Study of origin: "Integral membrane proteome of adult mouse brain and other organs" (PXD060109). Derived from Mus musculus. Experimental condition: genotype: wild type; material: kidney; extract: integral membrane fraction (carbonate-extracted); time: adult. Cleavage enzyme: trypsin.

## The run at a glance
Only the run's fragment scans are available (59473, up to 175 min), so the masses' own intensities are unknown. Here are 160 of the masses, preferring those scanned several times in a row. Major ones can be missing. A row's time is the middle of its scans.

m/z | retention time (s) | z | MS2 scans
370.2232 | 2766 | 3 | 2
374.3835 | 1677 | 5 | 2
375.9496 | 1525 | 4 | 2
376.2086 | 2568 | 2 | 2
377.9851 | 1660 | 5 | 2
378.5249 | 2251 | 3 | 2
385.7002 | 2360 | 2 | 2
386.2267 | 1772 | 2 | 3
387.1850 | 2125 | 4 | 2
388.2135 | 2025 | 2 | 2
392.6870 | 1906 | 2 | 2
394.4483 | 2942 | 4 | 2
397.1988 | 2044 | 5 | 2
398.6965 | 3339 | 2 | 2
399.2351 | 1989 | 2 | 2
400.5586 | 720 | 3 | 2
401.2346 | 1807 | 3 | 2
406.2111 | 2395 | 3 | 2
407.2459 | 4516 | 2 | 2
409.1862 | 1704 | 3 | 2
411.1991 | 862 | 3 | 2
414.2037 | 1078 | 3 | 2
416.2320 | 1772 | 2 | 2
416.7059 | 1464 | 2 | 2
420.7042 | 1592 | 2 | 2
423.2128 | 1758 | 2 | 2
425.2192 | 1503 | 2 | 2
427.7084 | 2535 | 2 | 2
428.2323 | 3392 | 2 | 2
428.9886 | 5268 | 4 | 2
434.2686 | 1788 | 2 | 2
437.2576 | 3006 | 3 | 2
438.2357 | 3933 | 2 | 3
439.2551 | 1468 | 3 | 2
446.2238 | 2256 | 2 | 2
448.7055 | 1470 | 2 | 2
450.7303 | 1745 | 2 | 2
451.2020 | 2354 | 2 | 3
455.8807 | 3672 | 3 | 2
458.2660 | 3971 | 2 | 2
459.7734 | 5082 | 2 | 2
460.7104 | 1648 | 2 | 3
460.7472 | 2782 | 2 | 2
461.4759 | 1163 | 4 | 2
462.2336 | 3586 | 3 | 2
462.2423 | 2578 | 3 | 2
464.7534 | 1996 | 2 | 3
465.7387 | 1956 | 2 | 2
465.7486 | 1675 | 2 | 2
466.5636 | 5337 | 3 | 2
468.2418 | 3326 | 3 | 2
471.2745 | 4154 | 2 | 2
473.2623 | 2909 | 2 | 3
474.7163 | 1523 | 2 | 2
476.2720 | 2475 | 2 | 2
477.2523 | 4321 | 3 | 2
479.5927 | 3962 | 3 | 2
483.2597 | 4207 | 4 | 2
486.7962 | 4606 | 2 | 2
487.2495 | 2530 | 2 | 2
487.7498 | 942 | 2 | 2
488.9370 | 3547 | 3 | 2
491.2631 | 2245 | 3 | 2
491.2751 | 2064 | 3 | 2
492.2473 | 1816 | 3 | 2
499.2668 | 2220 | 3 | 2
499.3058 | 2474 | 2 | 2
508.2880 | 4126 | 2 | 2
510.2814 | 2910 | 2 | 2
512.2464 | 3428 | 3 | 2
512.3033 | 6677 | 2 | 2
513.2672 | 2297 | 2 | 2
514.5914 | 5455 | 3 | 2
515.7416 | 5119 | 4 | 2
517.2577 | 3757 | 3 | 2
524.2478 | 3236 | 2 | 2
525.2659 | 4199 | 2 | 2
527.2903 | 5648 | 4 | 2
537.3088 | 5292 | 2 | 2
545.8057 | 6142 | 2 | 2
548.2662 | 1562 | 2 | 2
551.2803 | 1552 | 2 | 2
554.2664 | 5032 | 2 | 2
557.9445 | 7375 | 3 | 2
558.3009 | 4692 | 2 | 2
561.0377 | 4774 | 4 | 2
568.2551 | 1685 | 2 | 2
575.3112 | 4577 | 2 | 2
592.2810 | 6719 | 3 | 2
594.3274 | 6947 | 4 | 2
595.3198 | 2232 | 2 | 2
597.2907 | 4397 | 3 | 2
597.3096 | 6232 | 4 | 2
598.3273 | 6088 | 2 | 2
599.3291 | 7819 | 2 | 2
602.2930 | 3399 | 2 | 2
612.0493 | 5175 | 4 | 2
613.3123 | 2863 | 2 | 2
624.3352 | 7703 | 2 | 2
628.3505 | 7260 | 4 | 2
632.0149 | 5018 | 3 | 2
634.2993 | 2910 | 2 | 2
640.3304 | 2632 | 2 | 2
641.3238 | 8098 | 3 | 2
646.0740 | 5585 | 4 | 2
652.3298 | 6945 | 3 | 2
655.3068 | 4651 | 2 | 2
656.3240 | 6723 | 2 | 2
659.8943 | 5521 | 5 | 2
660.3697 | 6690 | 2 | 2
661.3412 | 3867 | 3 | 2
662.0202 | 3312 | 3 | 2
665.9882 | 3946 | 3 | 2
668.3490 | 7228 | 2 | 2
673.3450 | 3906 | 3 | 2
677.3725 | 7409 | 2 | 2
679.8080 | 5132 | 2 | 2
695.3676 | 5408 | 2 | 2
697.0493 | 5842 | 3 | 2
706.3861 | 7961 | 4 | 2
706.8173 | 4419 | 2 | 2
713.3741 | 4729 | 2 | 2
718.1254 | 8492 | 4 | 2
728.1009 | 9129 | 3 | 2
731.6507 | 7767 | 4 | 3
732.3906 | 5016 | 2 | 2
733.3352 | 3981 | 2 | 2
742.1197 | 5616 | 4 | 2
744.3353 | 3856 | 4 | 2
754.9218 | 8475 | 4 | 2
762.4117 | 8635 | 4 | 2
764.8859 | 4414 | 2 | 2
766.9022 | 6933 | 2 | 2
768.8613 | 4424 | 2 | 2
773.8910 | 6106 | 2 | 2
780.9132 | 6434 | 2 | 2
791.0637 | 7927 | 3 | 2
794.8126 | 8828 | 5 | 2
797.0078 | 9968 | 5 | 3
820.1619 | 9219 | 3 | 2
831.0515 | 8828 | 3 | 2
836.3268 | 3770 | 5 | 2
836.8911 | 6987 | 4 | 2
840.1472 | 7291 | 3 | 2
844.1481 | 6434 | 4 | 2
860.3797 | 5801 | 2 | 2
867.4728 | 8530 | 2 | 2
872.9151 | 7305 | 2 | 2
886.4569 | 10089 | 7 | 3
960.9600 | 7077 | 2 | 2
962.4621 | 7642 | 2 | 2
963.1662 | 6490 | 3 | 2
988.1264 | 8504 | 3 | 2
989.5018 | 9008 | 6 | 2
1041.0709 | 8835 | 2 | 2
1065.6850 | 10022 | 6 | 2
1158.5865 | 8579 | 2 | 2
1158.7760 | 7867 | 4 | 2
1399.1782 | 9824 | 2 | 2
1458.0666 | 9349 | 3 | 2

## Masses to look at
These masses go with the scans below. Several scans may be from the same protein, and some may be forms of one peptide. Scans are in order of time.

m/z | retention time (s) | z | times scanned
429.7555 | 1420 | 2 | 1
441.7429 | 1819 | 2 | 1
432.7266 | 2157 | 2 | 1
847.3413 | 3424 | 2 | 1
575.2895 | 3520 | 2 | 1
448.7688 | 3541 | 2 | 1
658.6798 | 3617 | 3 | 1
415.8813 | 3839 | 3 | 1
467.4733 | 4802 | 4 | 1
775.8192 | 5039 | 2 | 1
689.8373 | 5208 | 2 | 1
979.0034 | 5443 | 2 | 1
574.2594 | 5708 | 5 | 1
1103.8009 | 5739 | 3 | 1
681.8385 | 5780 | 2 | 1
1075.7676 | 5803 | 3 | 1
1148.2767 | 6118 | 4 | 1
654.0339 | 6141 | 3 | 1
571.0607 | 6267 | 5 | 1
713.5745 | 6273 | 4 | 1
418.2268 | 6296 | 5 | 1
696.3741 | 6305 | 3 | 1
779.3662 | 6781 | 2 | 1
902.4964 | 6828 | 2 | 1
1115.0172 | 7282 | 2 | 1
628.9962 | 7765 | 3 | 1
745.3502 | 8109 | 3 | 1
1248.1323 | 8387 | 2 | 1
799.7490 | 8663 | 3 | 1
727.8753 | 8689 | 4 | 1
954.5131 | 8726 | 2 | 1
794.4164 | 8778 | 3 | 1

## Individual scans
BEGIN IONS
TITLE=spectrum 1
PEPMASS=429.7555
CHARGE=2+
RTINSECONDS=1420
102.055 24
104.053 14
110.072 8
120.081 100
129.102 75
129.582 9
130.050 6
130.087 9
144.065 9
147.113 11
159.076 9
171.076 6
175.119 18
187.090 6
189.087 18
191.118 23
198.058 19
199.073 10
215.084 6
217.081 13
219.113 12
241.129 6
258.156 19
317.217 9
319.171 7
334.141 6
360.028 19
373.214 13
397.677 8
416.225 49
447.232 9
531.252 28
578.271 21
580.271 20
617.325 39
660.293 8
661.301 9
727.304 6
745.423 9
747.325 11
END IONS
Plausible peptides:
1. LKANDGLK - good, 90%
Peak labels: y1 147.113, y3 317.217, y6 617.325, y7 745.423, y7++ 373.214, y1-H2O 129.102, y1-NH3 130.087

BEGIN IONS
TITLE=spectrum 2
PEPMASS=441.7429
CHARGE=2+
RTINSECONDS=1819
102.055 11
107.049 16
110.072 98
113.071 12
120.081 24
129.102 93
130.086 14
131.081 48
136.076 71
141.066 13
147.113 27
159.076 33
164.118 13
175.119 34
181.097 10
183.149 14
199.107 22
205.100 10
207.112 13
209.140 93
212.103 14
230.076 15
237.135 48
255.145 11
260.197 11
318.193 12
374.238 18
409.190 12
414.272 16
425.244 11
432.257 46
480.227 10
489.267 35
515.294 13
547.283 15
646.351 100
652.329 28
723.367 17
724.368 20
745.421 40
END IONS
Plausible peptides:
1. HVVDGISR - firm, 99%
Peak labels: y1 175.119, y4 432.257, y5 547.283, y6 646.351, y7 745.421, b2 237.135, b3-H2O 318.193, a2 209.140, imm(H) 110.072

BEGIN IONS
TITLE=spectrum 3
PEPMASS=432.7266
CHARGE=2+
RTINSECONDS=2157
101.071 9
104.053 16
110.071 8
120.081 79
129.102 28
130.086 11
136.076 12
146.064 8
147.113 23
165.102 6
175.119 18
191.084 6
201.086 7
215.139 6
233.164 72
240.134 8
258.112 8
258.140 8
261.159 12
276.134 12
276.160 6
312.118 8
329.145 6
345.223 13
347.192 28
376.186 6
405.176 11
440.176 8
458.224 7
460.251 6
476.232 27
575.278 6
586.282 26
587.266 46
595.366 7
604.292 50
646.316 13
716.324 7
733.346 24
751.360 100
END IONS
Plausible peptides:
1. IFQEAEK - firm, 99%
Peak labels: y1 147.113, y2 276.160, y3 347.192, y4 476.232, y5 604.292, y6 751.360, y6++ 376.186, b2 261.159, y1-H2O 129.102, y1-NH3 130.086, y2-H2O 258.140, y4-H2O 458.224, y5-H2O 586.282, y5-NH3 587.266, y6-H2O 733.346, a2 233.164, internal-EA 201.086, internal-FQ 276.134, internal-QEA 329.145, internal-FQE 405.176, imm(Q) 101.071, imm(F) 120.081
Probably co-isolated: MSADDGIR (2+, m/z 432.70): y1 175.119, y3 345.223, y4 460.251, y5 575.278, y6 646.316

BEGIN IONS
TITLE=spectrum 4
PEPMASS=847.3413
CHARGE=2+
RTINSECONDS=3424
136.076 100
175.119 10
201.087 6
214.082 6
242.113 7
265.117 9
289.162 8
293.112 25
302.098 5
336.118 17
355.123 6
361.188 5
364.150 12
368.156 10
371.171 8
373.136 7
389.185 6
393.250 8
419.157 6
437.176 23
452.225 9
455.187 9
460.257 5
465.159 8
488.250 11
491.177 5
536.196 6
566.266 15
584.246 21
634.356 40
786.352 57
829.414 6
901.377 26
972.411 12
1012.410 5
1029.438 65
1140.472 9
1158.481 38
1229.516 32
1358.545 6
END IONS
Plausible peptides:
1. GDYEAEGADGYNYNR - firm, 99%
Peak labels: y1 175.119, y2 289.162, y3 452.225, y4 566.266, y6 786.352, y7 901.377, y8 972.411, y9 1029.438, y10 1158.481, y11 1229.516, y12 1358.545, b3 336.118, b4 465.159, b5 536.196, y9-NH3 1012.410, y10-H2O 1140.472, internal-EA 201.087, internal-YE-CO 265.117, internal-YE 293.112, internal-YEA 364.150, internal-EGAD 373.136, imm(Y) 136.076

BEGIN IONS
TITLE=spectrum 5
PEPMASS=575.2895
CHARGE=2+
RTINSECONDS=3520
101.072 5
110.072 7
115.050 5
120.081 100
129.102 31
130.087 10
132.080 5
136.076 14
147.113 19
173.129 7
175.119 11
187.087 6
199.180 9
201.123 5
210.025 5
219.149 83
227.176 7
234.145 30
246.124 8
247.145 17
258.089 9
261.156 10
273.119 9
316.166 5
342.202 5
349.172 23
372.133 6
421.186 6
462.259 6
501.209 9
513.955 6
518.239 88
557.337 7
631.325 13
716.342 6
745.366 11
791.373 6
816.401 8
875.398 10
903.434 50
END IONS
Plausible peptides:
1. FVSANLPC(cam)NK - firm, 99%
Peak labels: y1 147.113, y2 261.156, y3 421.186, y4 518.239, y5 631.325, y5++ 316.166, y6 745.366, y7 816.401, y8 903.434, b2 247.145, y1-H2O 129.102, y1-NH3 130.087, y4-NH3 501.209, a2 219.149, internal-PC(cam) 258.089, internal-SAN 273.119, internal-PC(cam)N 372.133, imm(F) 120.081

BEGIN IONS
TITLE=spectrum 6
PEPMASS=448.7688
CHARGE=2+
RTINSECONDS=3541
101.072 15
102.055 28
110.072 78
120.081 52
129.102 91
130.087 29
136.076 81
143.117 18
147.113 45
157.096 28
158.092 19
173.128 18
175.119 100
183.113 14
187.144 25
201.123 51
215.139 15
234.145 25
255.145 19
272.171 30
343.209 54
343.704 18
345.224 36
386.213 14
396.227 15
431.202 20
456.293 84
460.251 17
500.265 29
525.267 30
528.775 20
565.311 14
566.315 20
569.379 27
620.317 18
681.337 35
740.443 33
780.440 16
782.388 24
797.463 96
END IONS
Plausible peptides:
1. VGGNLLAPR - firm, 99%
Peak labels: y1 175.119, y2 272.171, y3 343.209, y4 456.293, y5 569.379, y7 740.443, y8 797.463, b2 157.096, y1-NH3 158.092, y2-NH3 255.145, y8-NH3 780.440, a2 129.102

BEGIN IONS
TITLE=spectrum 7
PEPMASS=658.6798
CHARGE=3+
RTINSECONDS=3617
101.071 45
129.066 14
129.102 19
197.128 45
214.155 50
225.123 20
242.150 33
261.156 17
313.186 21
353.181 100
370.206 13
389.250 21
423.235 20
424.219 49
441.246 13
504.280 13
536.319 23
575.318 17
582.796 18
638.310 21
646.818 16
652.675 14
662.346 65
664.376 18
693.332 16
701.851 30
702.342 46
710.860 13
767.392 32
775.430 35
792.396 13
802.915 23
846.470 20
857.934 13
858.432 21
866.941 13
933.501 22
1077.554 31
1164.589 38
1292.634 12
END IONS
Plausible peptides:
1. QLQALQQSGSSALSADKNK - firm, 99%
Peak labels: y2 261.156, y3 389.250, y4 504.280, y5 575.318, y6 662.346, y7 775.430, y8 846.470, y9 933.501, y11 1077.554, y12 1164.589, y12++ 582.796, y13 1292.634, y13++ 646.818, y14++ 710.860, y15++ 767.392, y16++ 802.915, y17++ 866.941, b2 242.150, b3 370.206, b4 441.246, y1-H2O 129.102, y13-NH3++ 638.310, y14-H2O++ 701.851, y14-NH3++ 702.342, y17-H2O++ 857.934, y17-NH3++ 858.432, b2-NH3 225.123, b3-NH3 353.181, b4-H2O 423.235, b4-NH3 424.219, b5-H2O 536.319, b6-H2O 664.376, a1 101.071, a2 214.155, p-H2O+++ 652.675, internal-LQA 313.186

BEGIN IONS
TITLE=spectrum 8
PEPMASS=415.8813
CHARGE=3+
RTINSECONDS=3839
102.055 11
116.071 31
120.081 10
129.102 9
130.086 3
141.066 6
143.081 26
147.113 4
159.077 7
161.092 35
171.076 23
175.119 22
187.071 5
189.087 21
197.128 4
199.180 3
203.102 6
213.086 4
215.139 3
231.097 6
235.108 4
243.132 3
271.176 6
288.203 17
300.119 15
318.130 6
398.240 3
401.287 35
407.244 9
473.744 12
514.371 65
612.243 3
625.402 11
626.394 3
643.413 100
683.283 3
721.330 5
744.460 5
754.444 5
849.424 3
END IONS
Plausible peptides:
1. GEIPKEQWMK - good, 90%
Peak labels: y1 147.113, y5 721.330, y6 849.424, y7++ 473.744, b2 187.071, y1-H2O 129.102, y1-NH3 130.086, a2 159.077, imm(E) 102.055

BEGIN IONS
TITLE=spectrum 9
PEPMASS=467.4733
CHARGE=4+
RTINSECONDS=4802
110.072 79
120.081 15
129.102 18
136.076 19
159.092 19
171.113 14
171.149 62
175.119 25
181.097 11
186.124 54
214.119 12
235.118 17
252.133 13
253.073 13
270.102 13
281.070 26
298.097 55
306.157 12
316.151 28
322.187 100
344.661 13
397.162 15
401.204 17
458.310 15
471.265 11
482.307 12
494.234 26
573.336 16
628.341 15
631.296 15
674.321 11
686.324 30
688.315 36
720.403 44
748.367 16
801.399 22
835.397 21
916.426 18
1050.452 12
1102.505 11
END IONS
Plausible peptides:
1. VVC(cam)HPTAWDLGHGDFR - firm, 99%
Peak labels: y1 175.119, y2 322.187, y4 494.234, y5 631.296, y5++ 316.151, y6 688.315, y6++ 344.661, y7 801.399, y7++ 401.204, y8 916.426, y9 1102.505, y12++ 686.324, a2 171.149, internal-LG 171.113, internal-HP 235.118, internal-C(cam)H-CO 270.102, internal-C(cam)H 298.097, internal-VC(cam)H 397.162, imm(H) 110.072, imm(F) 120.081, imm(W) 159.092

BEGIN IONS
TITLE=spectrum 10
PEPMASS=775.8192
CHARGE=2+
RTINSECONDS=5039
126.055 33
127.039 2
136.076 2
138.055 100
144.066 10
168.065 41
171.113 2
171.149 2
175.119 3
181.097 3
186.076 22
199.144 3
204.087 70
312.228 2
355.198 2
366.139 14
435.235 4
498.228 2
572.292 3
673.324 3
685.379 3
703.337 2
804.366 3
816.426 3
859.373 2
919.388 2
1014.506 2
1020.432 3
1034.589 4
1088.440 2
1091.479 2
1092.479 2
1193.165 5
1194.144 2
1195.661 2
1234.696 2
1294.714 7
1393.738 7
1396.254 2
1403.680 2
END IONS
Plausible peptides:
1. ANNYNDYGDYWR - good, 90%
Peak labels: y1 175.119, y6 859.373, y8 1088.440, imm(Y) 136.076

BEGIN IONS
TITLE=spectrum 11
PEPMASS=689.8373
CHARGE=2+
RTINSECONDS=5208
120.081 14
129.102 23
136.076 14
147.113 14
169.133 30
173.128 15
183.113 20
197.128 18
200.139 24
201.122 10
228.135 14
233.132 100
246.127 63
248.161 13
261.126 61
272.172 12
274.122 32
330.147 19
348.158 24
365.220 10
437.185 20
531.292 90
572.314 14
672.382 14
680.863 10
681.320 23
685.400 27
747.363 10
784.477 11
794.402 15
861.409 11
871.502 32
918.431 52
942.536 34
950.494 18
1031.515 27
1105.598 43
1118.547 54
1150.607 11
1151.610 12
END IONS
Plausible peptides:
1. M(ox)LSLGNSEPWTK - firm, 99%
Peak labels: y1 147.113, y2 248.161, y4 531.292, y6 747.363, y7 861.409, y8 918.431, y9 1031.515, y10 1118.547, b2 261.126, b3 348.158, y1-H2O 129.102, b2-CH4SO 197.128, b3-H2O 330.147, a2 233.132, p-NH3++ 681.320, internal-LS-CO 173.128, internal-LS-H2O 183.113, internal-LS 201.122
Probably co-isolated: C(cam)LYASVLTAQPR (2+, m/z 689.86): y2 272.172, b2 274.122, b3 437.185, y5 572.314, y6 685.400, y8 871.502, y9 942.536, y10 1105.598

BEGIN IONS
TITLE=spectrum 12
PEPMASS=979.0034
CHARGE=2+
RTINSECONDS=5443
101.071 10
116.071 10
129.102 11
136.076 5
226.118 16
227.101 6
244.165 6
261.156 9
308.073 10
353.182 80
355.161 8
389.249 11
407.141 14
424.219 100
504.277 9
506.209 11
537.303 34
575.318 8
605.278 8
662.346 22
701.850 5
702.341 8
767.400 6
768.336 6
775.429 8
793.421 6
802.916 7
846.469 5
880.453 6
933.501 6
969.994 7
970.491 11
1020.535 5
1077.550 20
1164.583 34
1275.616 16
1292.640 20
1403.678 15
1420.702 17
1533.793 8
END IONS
Relative to scan 7, this peptide measures about 17.03 Da lighter. Shared peaks include that scan's y7, y8, y9, y11, y12, y13, y15++ and y16++. Moved by the same mass: that scan's b3 to 353.182, b4 to 424.219.
Plausible peptides:
1. (pyro)-QLQALQQSGSSALSADKNK - firm, 99%
Peak labels: y2 261.156, y3 389.249, y4 504.277, y5 575.318, y6 662.346, y7 775.429, y8 846.469, y9 933.501, y10 1020.535, y11 1077.550, y12 1164.583, y13 1292.640, y14 1420.702, y15 1533.793, y15++ 767.400, y16++ 802.916, b3 353.182, b4 424.219, b5 537.303, b7 793.421, b8 880.453, y1-H2O 129.102, y13-NH3 1275.616, y14-NH3 1403.678, y14-H2O++ 701.850, y14-NH3++ 702.341, p-H2O++ 969.994, p-NH3++ 970.491, imm(Q) 101.071

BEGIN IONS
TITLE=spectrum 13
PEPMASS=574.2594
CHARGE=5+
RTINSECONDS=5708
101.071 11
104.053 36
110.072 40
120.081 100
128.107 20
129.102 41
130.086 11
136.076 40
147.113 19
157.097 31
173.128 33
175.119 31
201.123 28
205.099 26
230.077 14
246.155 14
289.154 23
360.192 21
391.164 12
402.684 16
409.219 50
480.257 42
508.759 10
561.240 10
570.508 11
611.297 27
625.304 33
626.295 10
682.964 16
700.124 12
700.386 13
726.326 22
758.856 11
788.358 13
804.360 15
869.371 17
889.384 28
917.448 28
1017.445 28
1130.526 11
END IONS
Plausible peptides:
1. VTMDNFLTAHHEM(ox)GHIQYDMAYAR - fair, 80%
2. VTM(ox)DNFLTAHHEMGHIQYDMAYAR - speculative, 15%
Peak labels under the best match: y1 175.119, y2 246.155, y3 409.219, y4 480.257, y5 611.297, y6 726.326, y7 889.384, y8 1017.445, y17+++ 682.964, b2 201.123, b5 561.240, b10 1130.526, b15++ 869.371, b7-NH3 804.360, b11-H2O++ 625.304, a2 173.128, internal-DN 230.077, imm(Q) 101.071, imm(M) 104.053, imm(H) 110.072, imm(F) 120.081, imm(Y) 136.076

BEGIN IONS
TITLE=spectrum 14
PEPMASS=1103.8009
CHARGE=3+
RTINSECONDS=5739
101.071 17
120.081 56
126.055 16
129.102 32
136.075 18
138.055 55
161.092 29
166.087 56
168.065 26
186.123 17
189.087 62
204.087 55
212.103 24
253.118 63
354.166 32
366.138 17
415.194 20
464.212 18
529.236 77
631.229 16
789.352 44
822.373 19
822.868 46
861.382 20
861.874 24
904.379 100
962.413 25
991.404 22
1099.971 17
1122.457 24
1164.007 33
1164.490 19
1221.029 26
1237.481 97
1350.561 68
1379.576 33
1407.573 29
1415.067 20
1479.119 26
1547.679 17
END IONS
Plausible peptides:
1. REENPYDSMDIGKGESNAGFQNSDDAQTSF - good, 90%
Peak labels: y1 166.087, y2 253.118, y3 354.166, b3 415.194, b4 529.236, b6 789.352, b7 904.379, b8 991.404, b9 1122.457, b10 1237.481, b11 1350.561, b12 1407.573, b15++ 861.382, y4-H2O 464.212, internal-TS-CO 161.092, internal-GK 186.123, internal-TS 189.087, internal-NP 212.103, imm(Q) 101.071, imm(F) 120.081, imm(Y) 136.075

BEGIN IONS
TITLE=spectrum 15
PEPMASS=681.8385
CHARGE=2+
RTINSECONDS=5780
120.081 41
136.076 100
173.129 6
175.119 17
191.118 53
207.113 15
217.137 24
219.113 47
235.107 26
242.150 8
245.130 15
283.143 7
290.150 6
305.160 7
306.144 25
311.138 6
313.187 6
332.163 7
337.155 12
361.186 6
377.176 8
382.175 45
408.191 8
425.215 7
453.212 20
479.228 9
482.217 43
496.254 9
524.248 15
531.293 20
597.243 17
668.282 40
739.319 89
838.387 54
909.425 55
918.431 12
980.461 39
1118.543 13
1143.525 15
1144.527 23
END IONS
Against scan 11, this peptide measures about 16.00 Da lighter. Shared peaks include that scan's y4, y8 and y10. Moved by the same mass: that scan's b2 to 245.130, b3 to 332.163.
Plausible peptides:
1. MLSLGNSEPWTK - good, 90%
Peak labels: y4 531.293, y8 918.431, y10 1118.543, b2 245.130, b3 332.163, a2 217.137
Probably co-isolated: AFYAAVAADC(cam)FR (2+, m/z 681.32): y1 175.119, b2 219.113, b3 382.175, b4 453.212, y3 482.217, b5 524.248, y4 597.243, y5 668.282, y6 739.319, y7 838.387, y8 909.425, y9 980.461, y10 1143.525

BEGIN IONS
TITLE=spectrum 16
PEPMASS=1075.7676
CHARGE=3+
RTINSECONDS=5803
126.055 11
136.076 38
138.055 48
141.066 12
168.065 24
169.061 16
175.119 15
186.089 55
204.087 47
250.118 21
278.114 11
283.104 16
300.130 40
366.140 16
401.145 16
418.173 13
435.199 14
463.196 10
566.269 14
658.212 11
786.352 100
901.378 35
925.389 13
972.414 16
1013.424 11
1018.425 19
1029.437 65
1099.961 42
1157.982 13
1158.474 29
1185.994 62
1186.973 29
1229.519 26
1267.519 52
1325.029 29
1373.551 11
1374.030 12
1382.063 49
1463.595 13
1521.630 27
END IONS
Relative to scan 4, the neutral mass is about 1531.61 Da heavier. Recurring here: that scan's y1, y4, y6, y7, y8, y9, y10 and y11.
Plausible peptides:
1. ANNYNDYGDYWRGDYEAEGADGYNYNR - firm, 99%
Peak labels: y1 175.119, y4 566.269, y6 786.352, y7 901.378, y8 972.414, y9 1029.437, y10 1158.474, y11 1229.519, y13 1521.630, y16++ 925.389, y17++ 1018.425, y18++ 1099.961, y20++ 1185.994, y21++ 1267.519, y22++ 1325.029, y23++ 1382.063, y24++ 1463.595, b2 186.089, b3 300.130, b4 463.196, y3-NH3 435.199, y23-NH3++ 1373.551, b2-NH3 169.061, b3-NH3 283.104, internal-NY-CO 250.118, internal-NY 278.114, imm(Y) 136.076

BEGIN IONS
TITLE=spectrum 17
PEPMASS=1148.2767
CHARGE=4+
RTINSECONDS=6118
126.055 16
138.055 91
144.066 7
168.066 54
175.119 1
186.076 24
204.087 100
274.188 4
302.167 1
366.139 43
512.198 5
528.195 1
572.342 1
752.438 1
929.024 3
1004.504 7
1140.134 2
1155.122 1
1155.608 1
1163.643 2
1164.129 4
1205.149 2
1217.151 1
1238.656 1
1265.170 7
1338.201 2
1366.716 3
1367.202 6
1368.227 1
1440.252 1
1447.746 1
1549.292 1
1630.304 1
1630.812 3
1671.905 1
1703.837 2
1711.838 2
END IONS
Plausible peptides:
1. KYFSIIKNQTVPFLEEDVR, glycosylated (about 2264 Da of glycan, composition uncertain) - good, 90%
Peak labels: y1 175.119, y2 274.188, y8 1004.504, b6 752.438, HexNAc fragment oxonium 138.055, HexNAc fragment oxonium 144.066, HexNAc-2H2O oxonium 168.066, HexNAc-H2O oxonium 186.076, HexNAc oxonium 204.087, HexHexNAc oxonium 366.139, HexHexNAcFuc oxonium 512.198, Hex2HexNAc oxonium 528.195, Y0++ 1163.643, Y1++ 1265.170, Y1+Fuc++ 1338.201, Y2++ 1366.716, Y3++ 1447.746

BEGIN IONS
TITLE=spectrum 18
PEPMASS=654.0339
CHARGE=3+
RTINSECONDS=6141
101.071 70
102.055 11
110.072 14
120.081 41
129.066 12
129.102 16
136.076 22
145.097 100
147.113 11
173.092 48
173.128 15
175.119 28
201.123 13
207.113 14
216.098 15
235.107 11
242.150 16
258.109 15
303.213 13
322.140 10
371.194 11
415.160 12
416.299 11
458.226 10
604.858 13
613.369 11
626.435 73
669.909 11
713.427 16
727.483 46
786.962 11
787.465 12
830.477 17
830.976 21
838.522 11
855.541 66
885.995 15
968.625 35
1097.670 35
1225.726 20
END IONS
Plausible peptides:
1. TAQSFSLQEIQTPIIKR - firm, 99%
Peak labels: y1 175.119, y2 303.213, y3 416.299, y5 626.435, y6 727.483, y7 855.541, y8 968.625, y9 1097.670, y10 1225.726, y10++ 613.369, y11++ 669.909, y12++ 713.427, y13++ 786.962, y14++ 830.477, b2 173.092, y7-NH3 838.522, y10-NH3++ 604.858, y15-NH3++ 885.995, a2 145.097, internal-SL-CO 173.128, internal-SL 201.123, internal-SF-CO 207.113, internal-QS 216.098, internal-SF 235.107, internal-LQ 242.150, internal-QE 258.109, internal-SFS 322.140, internal-LQE 371.194, internal-SLQE 458.226, imm(Q) 101.071, imm(E) 102.055, imm(F) 120.081, y13++ iso1 787.465, y14++ iso1 830.976

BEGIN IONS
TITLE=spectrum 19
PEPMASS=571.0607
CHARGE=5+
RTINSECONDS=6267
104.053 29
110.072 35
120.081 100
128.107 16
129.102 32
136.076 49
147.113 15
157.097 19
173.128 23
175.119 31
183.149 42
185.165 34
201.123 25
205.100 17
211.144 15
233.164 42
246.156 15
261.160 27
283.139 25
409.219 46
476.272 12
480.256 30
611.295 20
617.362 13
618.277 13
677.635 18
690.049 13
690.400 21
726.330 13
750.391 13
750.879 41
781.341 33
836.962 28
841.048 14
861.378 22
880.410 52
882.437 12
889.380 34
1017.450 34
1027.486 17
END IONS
Plausible peptides:
1. VTMDNFLTAHHEMGHIQYDMAYAR - good, 90%
Peak labels: y1 175.119, y2 246.156, y3 409.219, y4 480.256, y5 611.295, y6 726.330, y7 889.380, y8 1017.450, y17+++ 677.635, b2 201.123, b15++ 861.378, a2 173.128, internal-FL-CO 233.164, internal-FL 261.160, imm(M) 104.053, imm(H) 110.072, imm(F) 120.081, imm(Y) 136.076

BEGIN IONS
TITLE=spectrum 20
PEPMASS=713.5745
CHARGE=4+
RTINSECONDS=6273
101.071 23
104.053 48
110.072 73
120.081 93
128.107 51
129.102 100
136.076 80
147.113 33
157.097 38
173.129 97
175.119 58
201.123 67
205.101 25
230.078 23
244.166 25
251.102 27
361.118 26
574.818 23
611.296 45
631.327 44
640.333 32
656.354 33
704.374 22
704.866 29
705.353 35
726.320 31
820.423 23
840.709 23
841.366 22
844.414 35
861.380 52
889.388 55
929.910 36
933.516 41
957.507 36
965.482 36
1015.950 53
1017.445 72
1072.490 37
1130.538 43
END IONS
Same neutral mass as scan 19, at another charge and at about the same time. The peaks in common include that scan's b2, b15++, y1, y5, y6, y7 and y8.
Plausible peptides:
1. VTMDNFLTAHHEMGHIQYDMAYAR - firm, 99%
Peak labels: y1 175.119, y5 611.296, y6 726.320, y7 889.388, y8 1017.445, y15++ 929.910, y17++ 1015.950, y18++ 1072.490, y21+++ 840.709, b2 201.123, b10 1130.538, b15++ 861.380, a2 173.129, internal-DN 230.078, internal-MDN 361.118, imm(Q) 101.071, imm(M) 104.053, imm(H) 110.072, imm(F) 120.081, imm(Y) 136.076

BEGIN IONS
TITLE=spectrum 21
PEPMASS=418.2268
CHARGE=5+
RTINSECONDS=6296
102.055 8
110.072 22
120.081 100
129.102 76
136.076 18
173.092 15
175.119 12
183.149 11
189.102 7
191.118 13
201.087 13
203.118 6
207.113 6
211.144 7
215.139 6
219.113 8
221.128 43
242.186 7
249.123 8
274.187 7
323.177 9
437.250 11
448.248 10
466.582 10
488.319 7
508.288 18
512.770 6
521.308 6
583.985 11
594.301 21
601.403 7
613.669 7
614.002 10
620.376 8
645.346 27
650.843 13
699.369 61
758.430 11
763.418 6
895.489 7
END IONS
Plausible peptides:
1. TFAEIKPLYEHLHAYVR - firm, 99%
Peak labels: y1 175.119, y2 274.187, y3 437.250, y4 508.288, y5 645.346, y5++ 323.177, y6 758.430, y7 895.489, y7++ 448.248, y8++ 512.770, y9++ 594.301, y10++ 650.843, y11++ 699.369, y11+++ 466.582, y12++ 763.418, y15+++ 613.669, b2 249.123, a2 221.128, internal-AE-CO 173.092, internal-PL-CO 183.149, internal-FA-CO 191.118, internal-AE 201.087, internal-PL 211.144, internal-FA 219.113, internal-IK 242.186, imm(E) 102.055, imm(H) 110.072, imm(F) 120.081, imm(Y) 136.076, y15+++ iso1 614.002

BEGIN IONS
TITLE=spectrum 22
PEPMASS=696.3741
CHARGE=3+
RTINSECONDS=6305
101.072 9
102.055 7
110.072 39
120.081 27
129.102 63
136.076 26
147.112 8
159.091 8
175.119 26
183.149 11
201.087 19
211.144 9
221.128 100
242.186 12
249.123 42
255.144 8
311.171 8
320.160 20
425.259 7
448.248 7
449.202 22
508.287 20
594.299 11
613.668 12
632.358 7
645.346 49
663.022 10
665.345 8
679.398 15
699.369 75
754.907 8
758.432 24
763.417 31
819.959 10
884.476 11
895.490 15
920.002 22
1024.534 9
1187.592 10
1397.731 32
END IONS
The same neutral mass as scan 21, at another charge and at about the same time. The peaks in common include that scan's y5, y6, y7, y7++, y9++, y11++, y12++ and y15+++.
Plausible peptides:
1. TFAEIKPLYEHLHAYVR - firm, 99%
Peak labels: y1 175.119, y4 508.287, y5 645.346, y6 758.432, y7 895.490, y7++ 448.248, y8 1024.534, y9 1187.592, y9++ 594.299, y11 1397.731, y11++ 699.369, y12++ 763.417, y13++ 819.959, y14++ 884.476, y15++ 920.002, y15+++ 613.668, b2 249.123, b3 320.160, b4 449.202, b11++ 665.345, y12-NH3++ 754.907, a2 221.128, internal-PL-CO 183.149, internal-AE 201.087, internal-PL 211.144, internal-IK 242.186, imm(E) 102.055, imm(H) 110.072, imm(F) 120.081, imm(Y) 136.076

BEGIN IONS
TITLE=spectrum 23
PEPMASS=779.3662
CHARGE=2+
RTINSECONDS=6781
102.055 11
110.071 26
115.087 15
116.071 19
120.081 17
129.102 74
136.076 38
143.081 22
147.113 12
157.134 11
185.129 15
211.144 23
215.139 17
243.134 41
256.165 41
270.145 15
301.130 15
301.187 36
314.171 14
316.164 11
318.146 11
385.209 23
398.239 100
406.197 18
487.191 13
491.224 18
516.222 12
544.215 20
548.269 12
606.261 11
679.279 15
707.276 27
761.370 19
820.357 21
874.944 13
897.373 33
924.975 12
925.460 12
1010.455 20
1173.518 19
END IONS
Plausible peptides:
1. AALEYLGSFDHYAT - firm, 99%
Peak labels: y4 491.224, y8 897.373, y9 1010.455, y10 1173.518, b2 143.081, b3 256.165, b4 385.209, b5 548.269, y1-H2O 102.055, a2 115.087, internal-ALE 314.171, internal-LEY 406.197, internal-SFDH 487.191, imm(H) 110.071, imm(F) 120.081, imm(Y) 136.076

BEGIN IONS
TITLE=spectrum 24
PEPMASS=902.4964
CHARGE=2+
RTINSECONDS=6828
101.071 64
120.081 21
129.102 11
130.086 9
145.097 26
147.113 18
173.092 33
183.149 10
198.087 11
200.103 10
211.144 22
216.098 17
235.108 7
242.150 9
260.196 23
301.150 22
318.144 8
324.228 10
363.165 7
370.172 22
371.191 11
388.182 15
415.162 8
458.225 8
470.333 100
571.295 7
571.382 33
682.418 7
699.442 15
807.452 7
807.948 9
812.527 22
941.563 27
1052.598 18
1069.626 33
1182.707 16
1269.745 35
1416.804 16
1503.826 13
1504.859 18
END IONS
Against scan 18, the neutral mass is about 156.10 Da lighter. The peaks in common include scan 18's b2. Shifted by that mass: that scan's y2 to 147.113 (y1 here), y3 to 260.196 (y2 here), y5 to 470.333 (y4 here), y6 to 571.382 (y5 here), y7 to 699.442 (y6 here).
Plausible peptides:
1. TAQSFSLQEIQTPIIK - firm, 99%
Peak labels: y1 147.113, y2 260.196, y4 470.333, y5 571.382, y6 699.442, y7 812.527, y8 941.563, y9 1069.626, y10 1182.707, y11 1269.745, y12 1416.804, y13 1503.826, b2 173.092, b3 301.150, b4 388.182, y1-H2O 129.102, y1-NH3 130.086, y6-NH3 682.418, y9-NH3 1052.598, y14-H2O++ 807.452, y14-NH3++ 807.948, b4-H2O 370.172, a2 145.097, internal-PI-CO 183.149, internal-QS-H2O 198.087, internal-AQ 200.103, internal-PI 211.144, internal-QS 216.098, internal-SF 235.108, internal-LQ 242.150, internal-PII 324.228, internal-QSF 363.165, internal-LQE 371.191, internal-SLQE 458.225, imm(Q) 101.071, imm(F) 120.081

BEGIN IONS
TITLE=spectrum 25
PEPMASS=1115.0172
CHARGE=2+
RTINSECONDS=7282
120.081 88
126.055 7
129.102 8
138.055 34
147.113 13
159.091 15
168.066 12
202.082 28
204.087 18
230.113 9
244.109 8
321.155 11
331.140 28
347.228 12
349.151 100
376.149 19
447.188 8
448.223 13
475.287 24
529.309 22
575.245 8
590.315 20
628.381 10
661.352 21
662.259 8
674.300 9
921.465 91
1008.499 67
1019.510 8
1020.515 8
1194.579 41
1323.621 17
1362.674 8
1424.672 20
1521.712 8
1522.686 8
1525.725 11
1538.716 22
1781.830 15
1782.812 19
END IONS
Plausible peptides:
1. NSFVGWNTEWSPYADQSIK - firm, 99%
Peak labels: y1 147.113, y3 347.228, y4 475.287, y5 590.315, y6 661.352, y8 921.465, y9 1008.499, y10 1194.579, y11 1323.621, y12 1424.672, y13 1538.716, y15 1781.830, b2 202.082, b3 349.151, b4 448.223, y1-H2O 129.102, b3-H2O 331.140, b6-NH3 674.300, a3 321.155, internal-GW 244.109, internal-PYAD 447.188, internal-PYADQ 575.245, imm(F) 120.081, imm(W) 159.091

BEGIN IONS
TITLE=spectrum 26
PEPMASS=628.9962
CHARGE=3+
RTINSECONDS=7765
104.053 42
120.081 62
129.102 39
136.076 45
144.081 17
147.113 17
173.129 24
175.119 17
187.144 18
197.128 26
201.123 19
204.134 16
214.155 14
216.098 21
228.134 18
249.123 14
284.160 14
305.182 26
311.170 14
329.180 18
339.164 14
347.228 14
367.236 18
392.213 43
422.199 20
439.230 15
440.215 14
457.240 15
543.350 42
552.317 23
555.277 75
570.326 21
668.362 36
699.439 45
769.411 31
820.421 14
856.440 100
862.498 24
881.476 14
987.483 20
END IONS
Plausible peptides:
1. QLNTILNTMSTIYSTGK - firm, 99%
Peak labels: y1 147.113, y2 204.134, y3 305.182, y4 392.213, y5 555.277, y6 668.362, y7 769.411, y8 856.440, y9 987.483, b4 457.240, b5 570.326, y1-H2O 129.102, b3-NH3 339.164, b4-H2O 439.230, b4-NH3 440.215, b5-H2O 552.317, b8-NH3 881.476, a2 214.155, internal-NT 216.098, internal-LN 228.134, internal-LNT-H2O 311.170, internal-LNT 329.180, imm(M) 104.053, imm(Y) 136.076

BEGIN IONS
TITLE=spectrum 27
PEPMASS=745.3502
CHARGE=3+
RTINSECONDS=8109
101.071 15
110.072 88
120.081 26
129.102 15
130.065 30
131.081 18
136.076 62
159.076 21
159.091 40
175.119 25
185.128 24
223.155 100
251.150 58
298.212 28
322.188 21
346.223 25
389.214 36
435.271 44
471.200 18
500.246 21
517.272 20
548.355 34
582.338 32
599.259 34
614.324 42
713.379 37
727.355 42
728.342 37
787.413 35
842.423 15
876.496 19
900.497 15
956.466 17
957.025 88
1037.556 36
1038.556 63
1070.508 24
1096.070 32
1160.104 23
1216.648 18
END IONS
Plausible peptides:
1. SALGANAYEWTNNEMFLFR - firm, 99%
Peak labels: y1 175.119, y2 322.188, y3 435.271, y4 582.338, y5 713.379, y6 842.423, y7 956.466, y8 1070.508, b2 159.076, a2 131.081, imm(F) 120.081, imm(Y) 136.076, imm(W) 159.091
Probably co-isolated: HILAILQDYPSLRPPIDHLC(cam)ELLPR (4+, m/z 745.66): b2 251.150, b5 548.355, y6 787.413, y7 900.497, y8 1037.556

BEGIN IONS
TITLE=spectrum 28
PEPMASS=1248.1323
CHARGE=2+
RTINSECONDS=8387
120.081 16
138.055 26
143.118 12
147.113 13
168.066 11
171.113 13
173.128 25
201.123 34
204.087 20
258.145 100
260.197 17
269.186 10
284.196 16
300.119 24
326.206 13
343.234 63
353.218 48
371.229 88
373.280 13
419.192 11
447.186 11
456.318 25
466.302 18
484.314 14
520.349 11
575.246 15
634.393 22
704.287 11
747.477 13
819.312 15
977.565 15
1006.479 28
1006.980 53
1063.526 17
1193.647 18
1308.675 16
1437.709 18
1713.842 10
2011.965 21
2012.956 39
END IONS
Plausible peptides:
1. SIGLLPSDFQEDSETEINFLLK - firm, 99%
Peak labels: y1 147.113, y2 260.197, y3 373.280, y4 520.349, y5 634.393, y6 747.477, y8 977.565, y10 1193.647, y11 1308.675, y12 1437.709, y17 2011.965, y17++ 1006.479, b2 201.123, b3 258.145, b4 371.229, b5 484.314, b4-H2O 353.218, b5-H2O 466.302, a2 173.128, a4 343.234, a5 456.318, internal-IG-CO 143.118, internal-IG 171.113, internal-IGL 284.196, internal-PSD 300.119, internal-PSDF 447.186, internal-PSDFQ 575.246, internal-PSDFQE 704.287, imm(F) 120.081, y17++ iso1 1006.980, y17 iso1 2012.956

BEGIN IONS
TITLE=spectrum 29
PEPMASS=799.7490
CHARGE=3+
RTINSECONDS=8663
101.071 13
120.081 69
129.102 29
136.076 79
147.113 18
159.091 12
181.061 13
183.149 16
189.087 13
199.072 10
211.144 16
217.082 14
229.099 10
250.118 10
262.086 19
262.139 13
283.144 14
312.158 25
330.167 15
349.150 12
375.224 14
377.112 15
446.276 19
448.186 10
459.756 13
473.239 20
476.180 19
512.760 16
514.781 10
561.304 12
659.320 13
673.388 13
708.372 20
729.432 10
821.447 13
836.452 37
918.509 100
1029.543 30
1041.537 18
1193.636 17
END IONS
Plausible peptides:
1. NM(ox)DVKPLLNYFQPLFDWLK - firm, 99%
Peak labels: y1 147.113, y3 446.276, y4 561.304, y5 708.372, y7 918.509, y7++ 459.756, y9 1193.636, b2 262.086, b3 377.112, b4 476.180, b9 1041.537, y1-H2O 129.102, y8-NH3 1029.543, y8-H2O++ 514.781, b9-NH3++ 512.760, a4 448.186, internal-PL-CO 183.149, internal-PL 211.144, internal-PLFD 473.239, internal-PLFDW 659.320, imm(Q) 101.071, imm(F) 120.081, imm(Y) 136.076, imm(W) 159.091
Probably co-isolated: DTLYFMDDAEKTFVPMTENIYNAIIDK (4+, m/z 800.13): b2 217.082, y2 262.139, b3 330.167, y3 375.224, y6 673.388, y7 836.452

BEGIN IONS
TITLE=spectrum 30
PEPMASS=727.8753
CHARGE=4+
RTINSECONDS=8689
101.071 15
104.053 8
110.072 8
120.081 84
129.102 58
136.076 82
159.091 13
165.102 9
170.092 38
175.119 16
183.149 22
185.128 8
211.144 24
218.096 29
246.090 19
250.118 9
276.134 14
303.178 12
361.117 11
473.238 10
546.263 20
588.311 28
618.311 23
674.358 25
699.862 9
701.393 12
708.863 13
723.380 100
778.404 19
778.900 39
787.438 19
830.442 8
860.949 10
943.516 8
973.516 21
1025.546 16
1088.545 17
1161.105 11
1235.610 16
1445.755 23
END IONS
Plausible peptides:
1. NMDVKPLLNYFQPLFDWLKEQNR - firm, 99%
Peak labels: y1 175.119, y4 546.263, y5 674.358, y6 787.438, y7 973.516, y8 1088.545, y9 1235.610, y9++ 618.311, y11 1445.755, y11++ 723.380, y13++ 860.949, y18++ 1161.105, b2 246.090, b3 361.117, b9 1025.546, y12-H2O++ 778.404, y12-NH3++ 778.900, a2 218.096, internal-PL-CO 183.149, internal-PL 211.144, internal-FQ 276.134, internal-PLFD 473.238, imm(Q) 101.071, imm(M) 104.053, imm(F) 120.081, imm(Y) 136.076, imm(W) 159.091

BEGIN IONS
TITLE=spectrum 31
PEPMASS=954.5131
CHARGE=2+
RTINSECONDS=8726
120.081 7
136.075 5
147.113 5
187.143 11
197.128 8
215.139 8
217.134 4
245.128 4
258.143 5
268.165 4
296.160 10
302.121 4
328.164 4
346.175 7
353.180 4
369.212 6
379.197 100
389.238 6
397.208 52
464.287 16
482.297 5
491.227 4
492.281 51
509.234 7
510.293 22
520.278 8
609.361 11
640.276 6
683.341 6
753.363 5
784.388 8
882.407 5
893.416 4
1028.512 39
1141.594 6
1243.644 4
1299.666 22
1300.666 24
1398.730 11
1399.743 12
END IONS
Plausible peptides:
1. (pyro)-QALTIVGTLPFTYMLEK - firm, 99%
Peak labels: y1 147.113, y3 389.238, y4 520.278, y5 683.341, y6 784.388, y8 1028.512, y9 1141.594, y11 1299.666, y12 1398.730, b3 296.160, b4 397.208, b5 510.293, b6 609.361, y2-H2O 258.143, b4-H2O 379.197, b5-H2O 492.281, a3 268.165, a4 369.212, a5 482.297, internal-LT-CO 187.143, internal-LT-H2O 197.128, internal-LT 215.139, internal-PF-CO 217.134, internal-PF 245.128, internal-PFT-H2O 328.164, internal-PFT 346.175, internal-PFTYM 640.276, internal-PFTYML 753.363, imm(F) 120.081, imm(Y) 136.075, y11 iso1 1300.666, y12 iso1 1399.743

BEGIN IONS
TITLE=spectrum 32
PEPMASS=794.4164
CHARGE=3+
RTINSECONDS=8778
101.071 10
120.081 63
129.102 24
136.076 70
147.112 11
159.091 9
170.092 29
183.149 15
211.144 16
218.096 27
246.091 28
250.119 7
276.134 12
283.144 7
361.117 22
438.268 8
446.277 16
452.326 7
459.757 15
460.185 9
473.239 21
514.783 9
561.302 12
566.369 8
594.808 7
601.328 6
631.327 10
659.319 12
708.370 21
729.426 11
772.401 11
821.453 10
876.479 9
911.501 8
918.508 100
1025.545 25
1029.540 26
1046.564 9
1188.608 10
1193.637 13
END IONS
Against scan 29, this peptide measures about 16.00 Da lighter. The peaks in common include scan 29's y1, y3, y4, y5, y7, y7++ and y9. Moved by the same mass: scan 29's b2 to 246.091, b3 to 361.117, b4 to 460.185, b9 to 1025.545.
Plausible peptides:
1. NMDVKPLLNYFQPLFDWLK - firm, 99%
Peak labels: y1 147.112, y3 446.277, y4 561.302, y5 708.370, y6 821.453, y7 918.508, y7++ 459.757, y8 1046.564, y9 1193.637, b2 246.091, b3 361.117, b4 460.185, b8 911.501, b9 1025.545, b10 1188.608, b10++ 594.808, y1-H2O 129.102, y8-NH3 1029.540, y8-H2O++ 514.783, a2 218.096, internal-PL-CO 183.149, internal-PL 211.144, internal-FQ 276.134, internal-PLLN 438.268, internal-KPLL 452.326, internal-PLFD 473.239, internal-PLFDW 659.319, internal-PLFDWL 772.401, imm(Q) 101.071, imm(F) 120.081, imm(Y) 136.076, imm(W) 159.091

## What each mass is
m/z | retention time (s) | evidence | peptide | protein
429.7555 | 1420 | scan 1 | LKANDGLK | Ptprf
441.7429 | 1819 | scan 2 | HVVDGISR | Ptprf
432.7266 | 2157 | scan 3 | IFQEAEK | Ace2
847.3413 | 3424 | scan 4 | GDYEAEGADGYNYNR | Ace2
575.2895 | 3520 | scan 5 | FVSANLPC(cam)NK | Ptprf
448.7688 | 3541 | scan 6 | VGGNLLAPR | Ptprf
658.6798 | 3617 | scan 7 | QLQALQQSGSSALSADKNK | Ace2
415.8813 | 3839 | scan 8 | GEIPKEQWMK | Ace2
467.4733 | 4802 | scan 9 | VVC(cam)HPTAWDLGHGDFR | Ace2
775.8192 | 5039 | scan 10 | ANNYNDYGDYWR | Ace2
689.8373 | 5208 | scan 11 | M(ox)LSLGNSEPWTK | Ace2
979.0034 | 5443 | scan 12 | (pyro)-QLQALQQSGSSALSADKNK | Ace2
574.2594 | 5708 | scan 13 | VTMDNFLTAHHEM(ox)GHIQYDMAYAR (site uncertain) | Ace2
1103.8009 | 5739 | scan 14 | REENPYDSMDIGKGESNAGFQNSDDAQTSF | Ace2
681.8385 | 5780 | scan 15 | MLSLGNSEPWTK | Ace2
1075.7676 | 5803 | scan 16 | ANNYNDYGDYWRGDYEAEGADGYNYNR | Ace2
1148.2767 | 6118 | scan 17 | KYFSIIKNQTVPFLEEDVR, glycosylated (about 2264 Da of glycan, composition uncertain) | Ace2
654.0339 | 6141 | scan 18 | TAQSFSLQEIQTPIIKR | Ace2
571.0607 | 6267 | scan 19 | VTMDNFLTAHHEMGHIQYDMAYAR | Ace2
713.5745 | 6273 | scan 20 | VTMDNFLTAHHEMGHIQYDMAYAR | Ace2
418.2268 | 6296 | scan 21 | TFAEIKPLYEHLHAYVR | Ace2
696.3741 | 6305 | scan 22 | TFAEIKPLYEHLHAYVR | Ace2
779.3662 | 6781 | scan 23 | AALEYLGSFDHYAT | Ptprf (or a close relative)
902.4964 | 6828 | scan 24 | TAQSFSLQEIQTPIIK | Ace2
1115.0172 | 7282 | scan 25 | NSFVGWNTEWSPYADQSIK | Ace2
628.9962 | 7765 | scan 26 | QLNTILNTMSTIYSTGK | Ace2
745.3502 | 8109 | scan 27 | SALGANAYEWTNNEMFLFR | Ace2
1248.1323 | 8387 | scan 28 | SIGLLPSDFQEDSETEINFLLK | Ace2
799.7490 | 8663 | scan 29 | NM(ox)DVKPLLNYFQPLFDWLK | Ace2
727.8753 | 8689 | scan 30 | NMDVKPLLNYFQPLFDWLKEQNR | Ace2
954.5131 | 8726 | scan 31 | (pyro)-QALTIVGTLPFTYMLEK | Ace2
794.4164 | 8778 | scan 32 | NMDVKPLLNYFQPLFDWLK | Ace2

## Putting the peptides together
- Scans 1, 2, 5, 6 and 23: 5 peptides of Receptor-type tyrosine-protein phosphatase F (Ptprf, A2A8L5). These scans cover residues 657-664, 1133-1141, 1335-1342, 1647-1656 and 1885-1898 of its 1898 residues. 1 of the peptides could also come from a close relative.
- Scans 3, 4, 7, 8, 9, 10, 11, 12, 13, 14, 15, 16, 17, 18, 19, 20, 21, 22, 24, 25, 26, 27, 28, 29, 30, 31 and 32: 21 peptides of Angiotensin-converting enzyme 2 (Ace2, Q8R0I0). These scans cover residues 79-131, 193-219, 229-245, 307-313, 342-357, 364-387, 420-458, 466-475, 557-568, 578-619, 626-644, 653-671 and 776-805 of its 805 residues.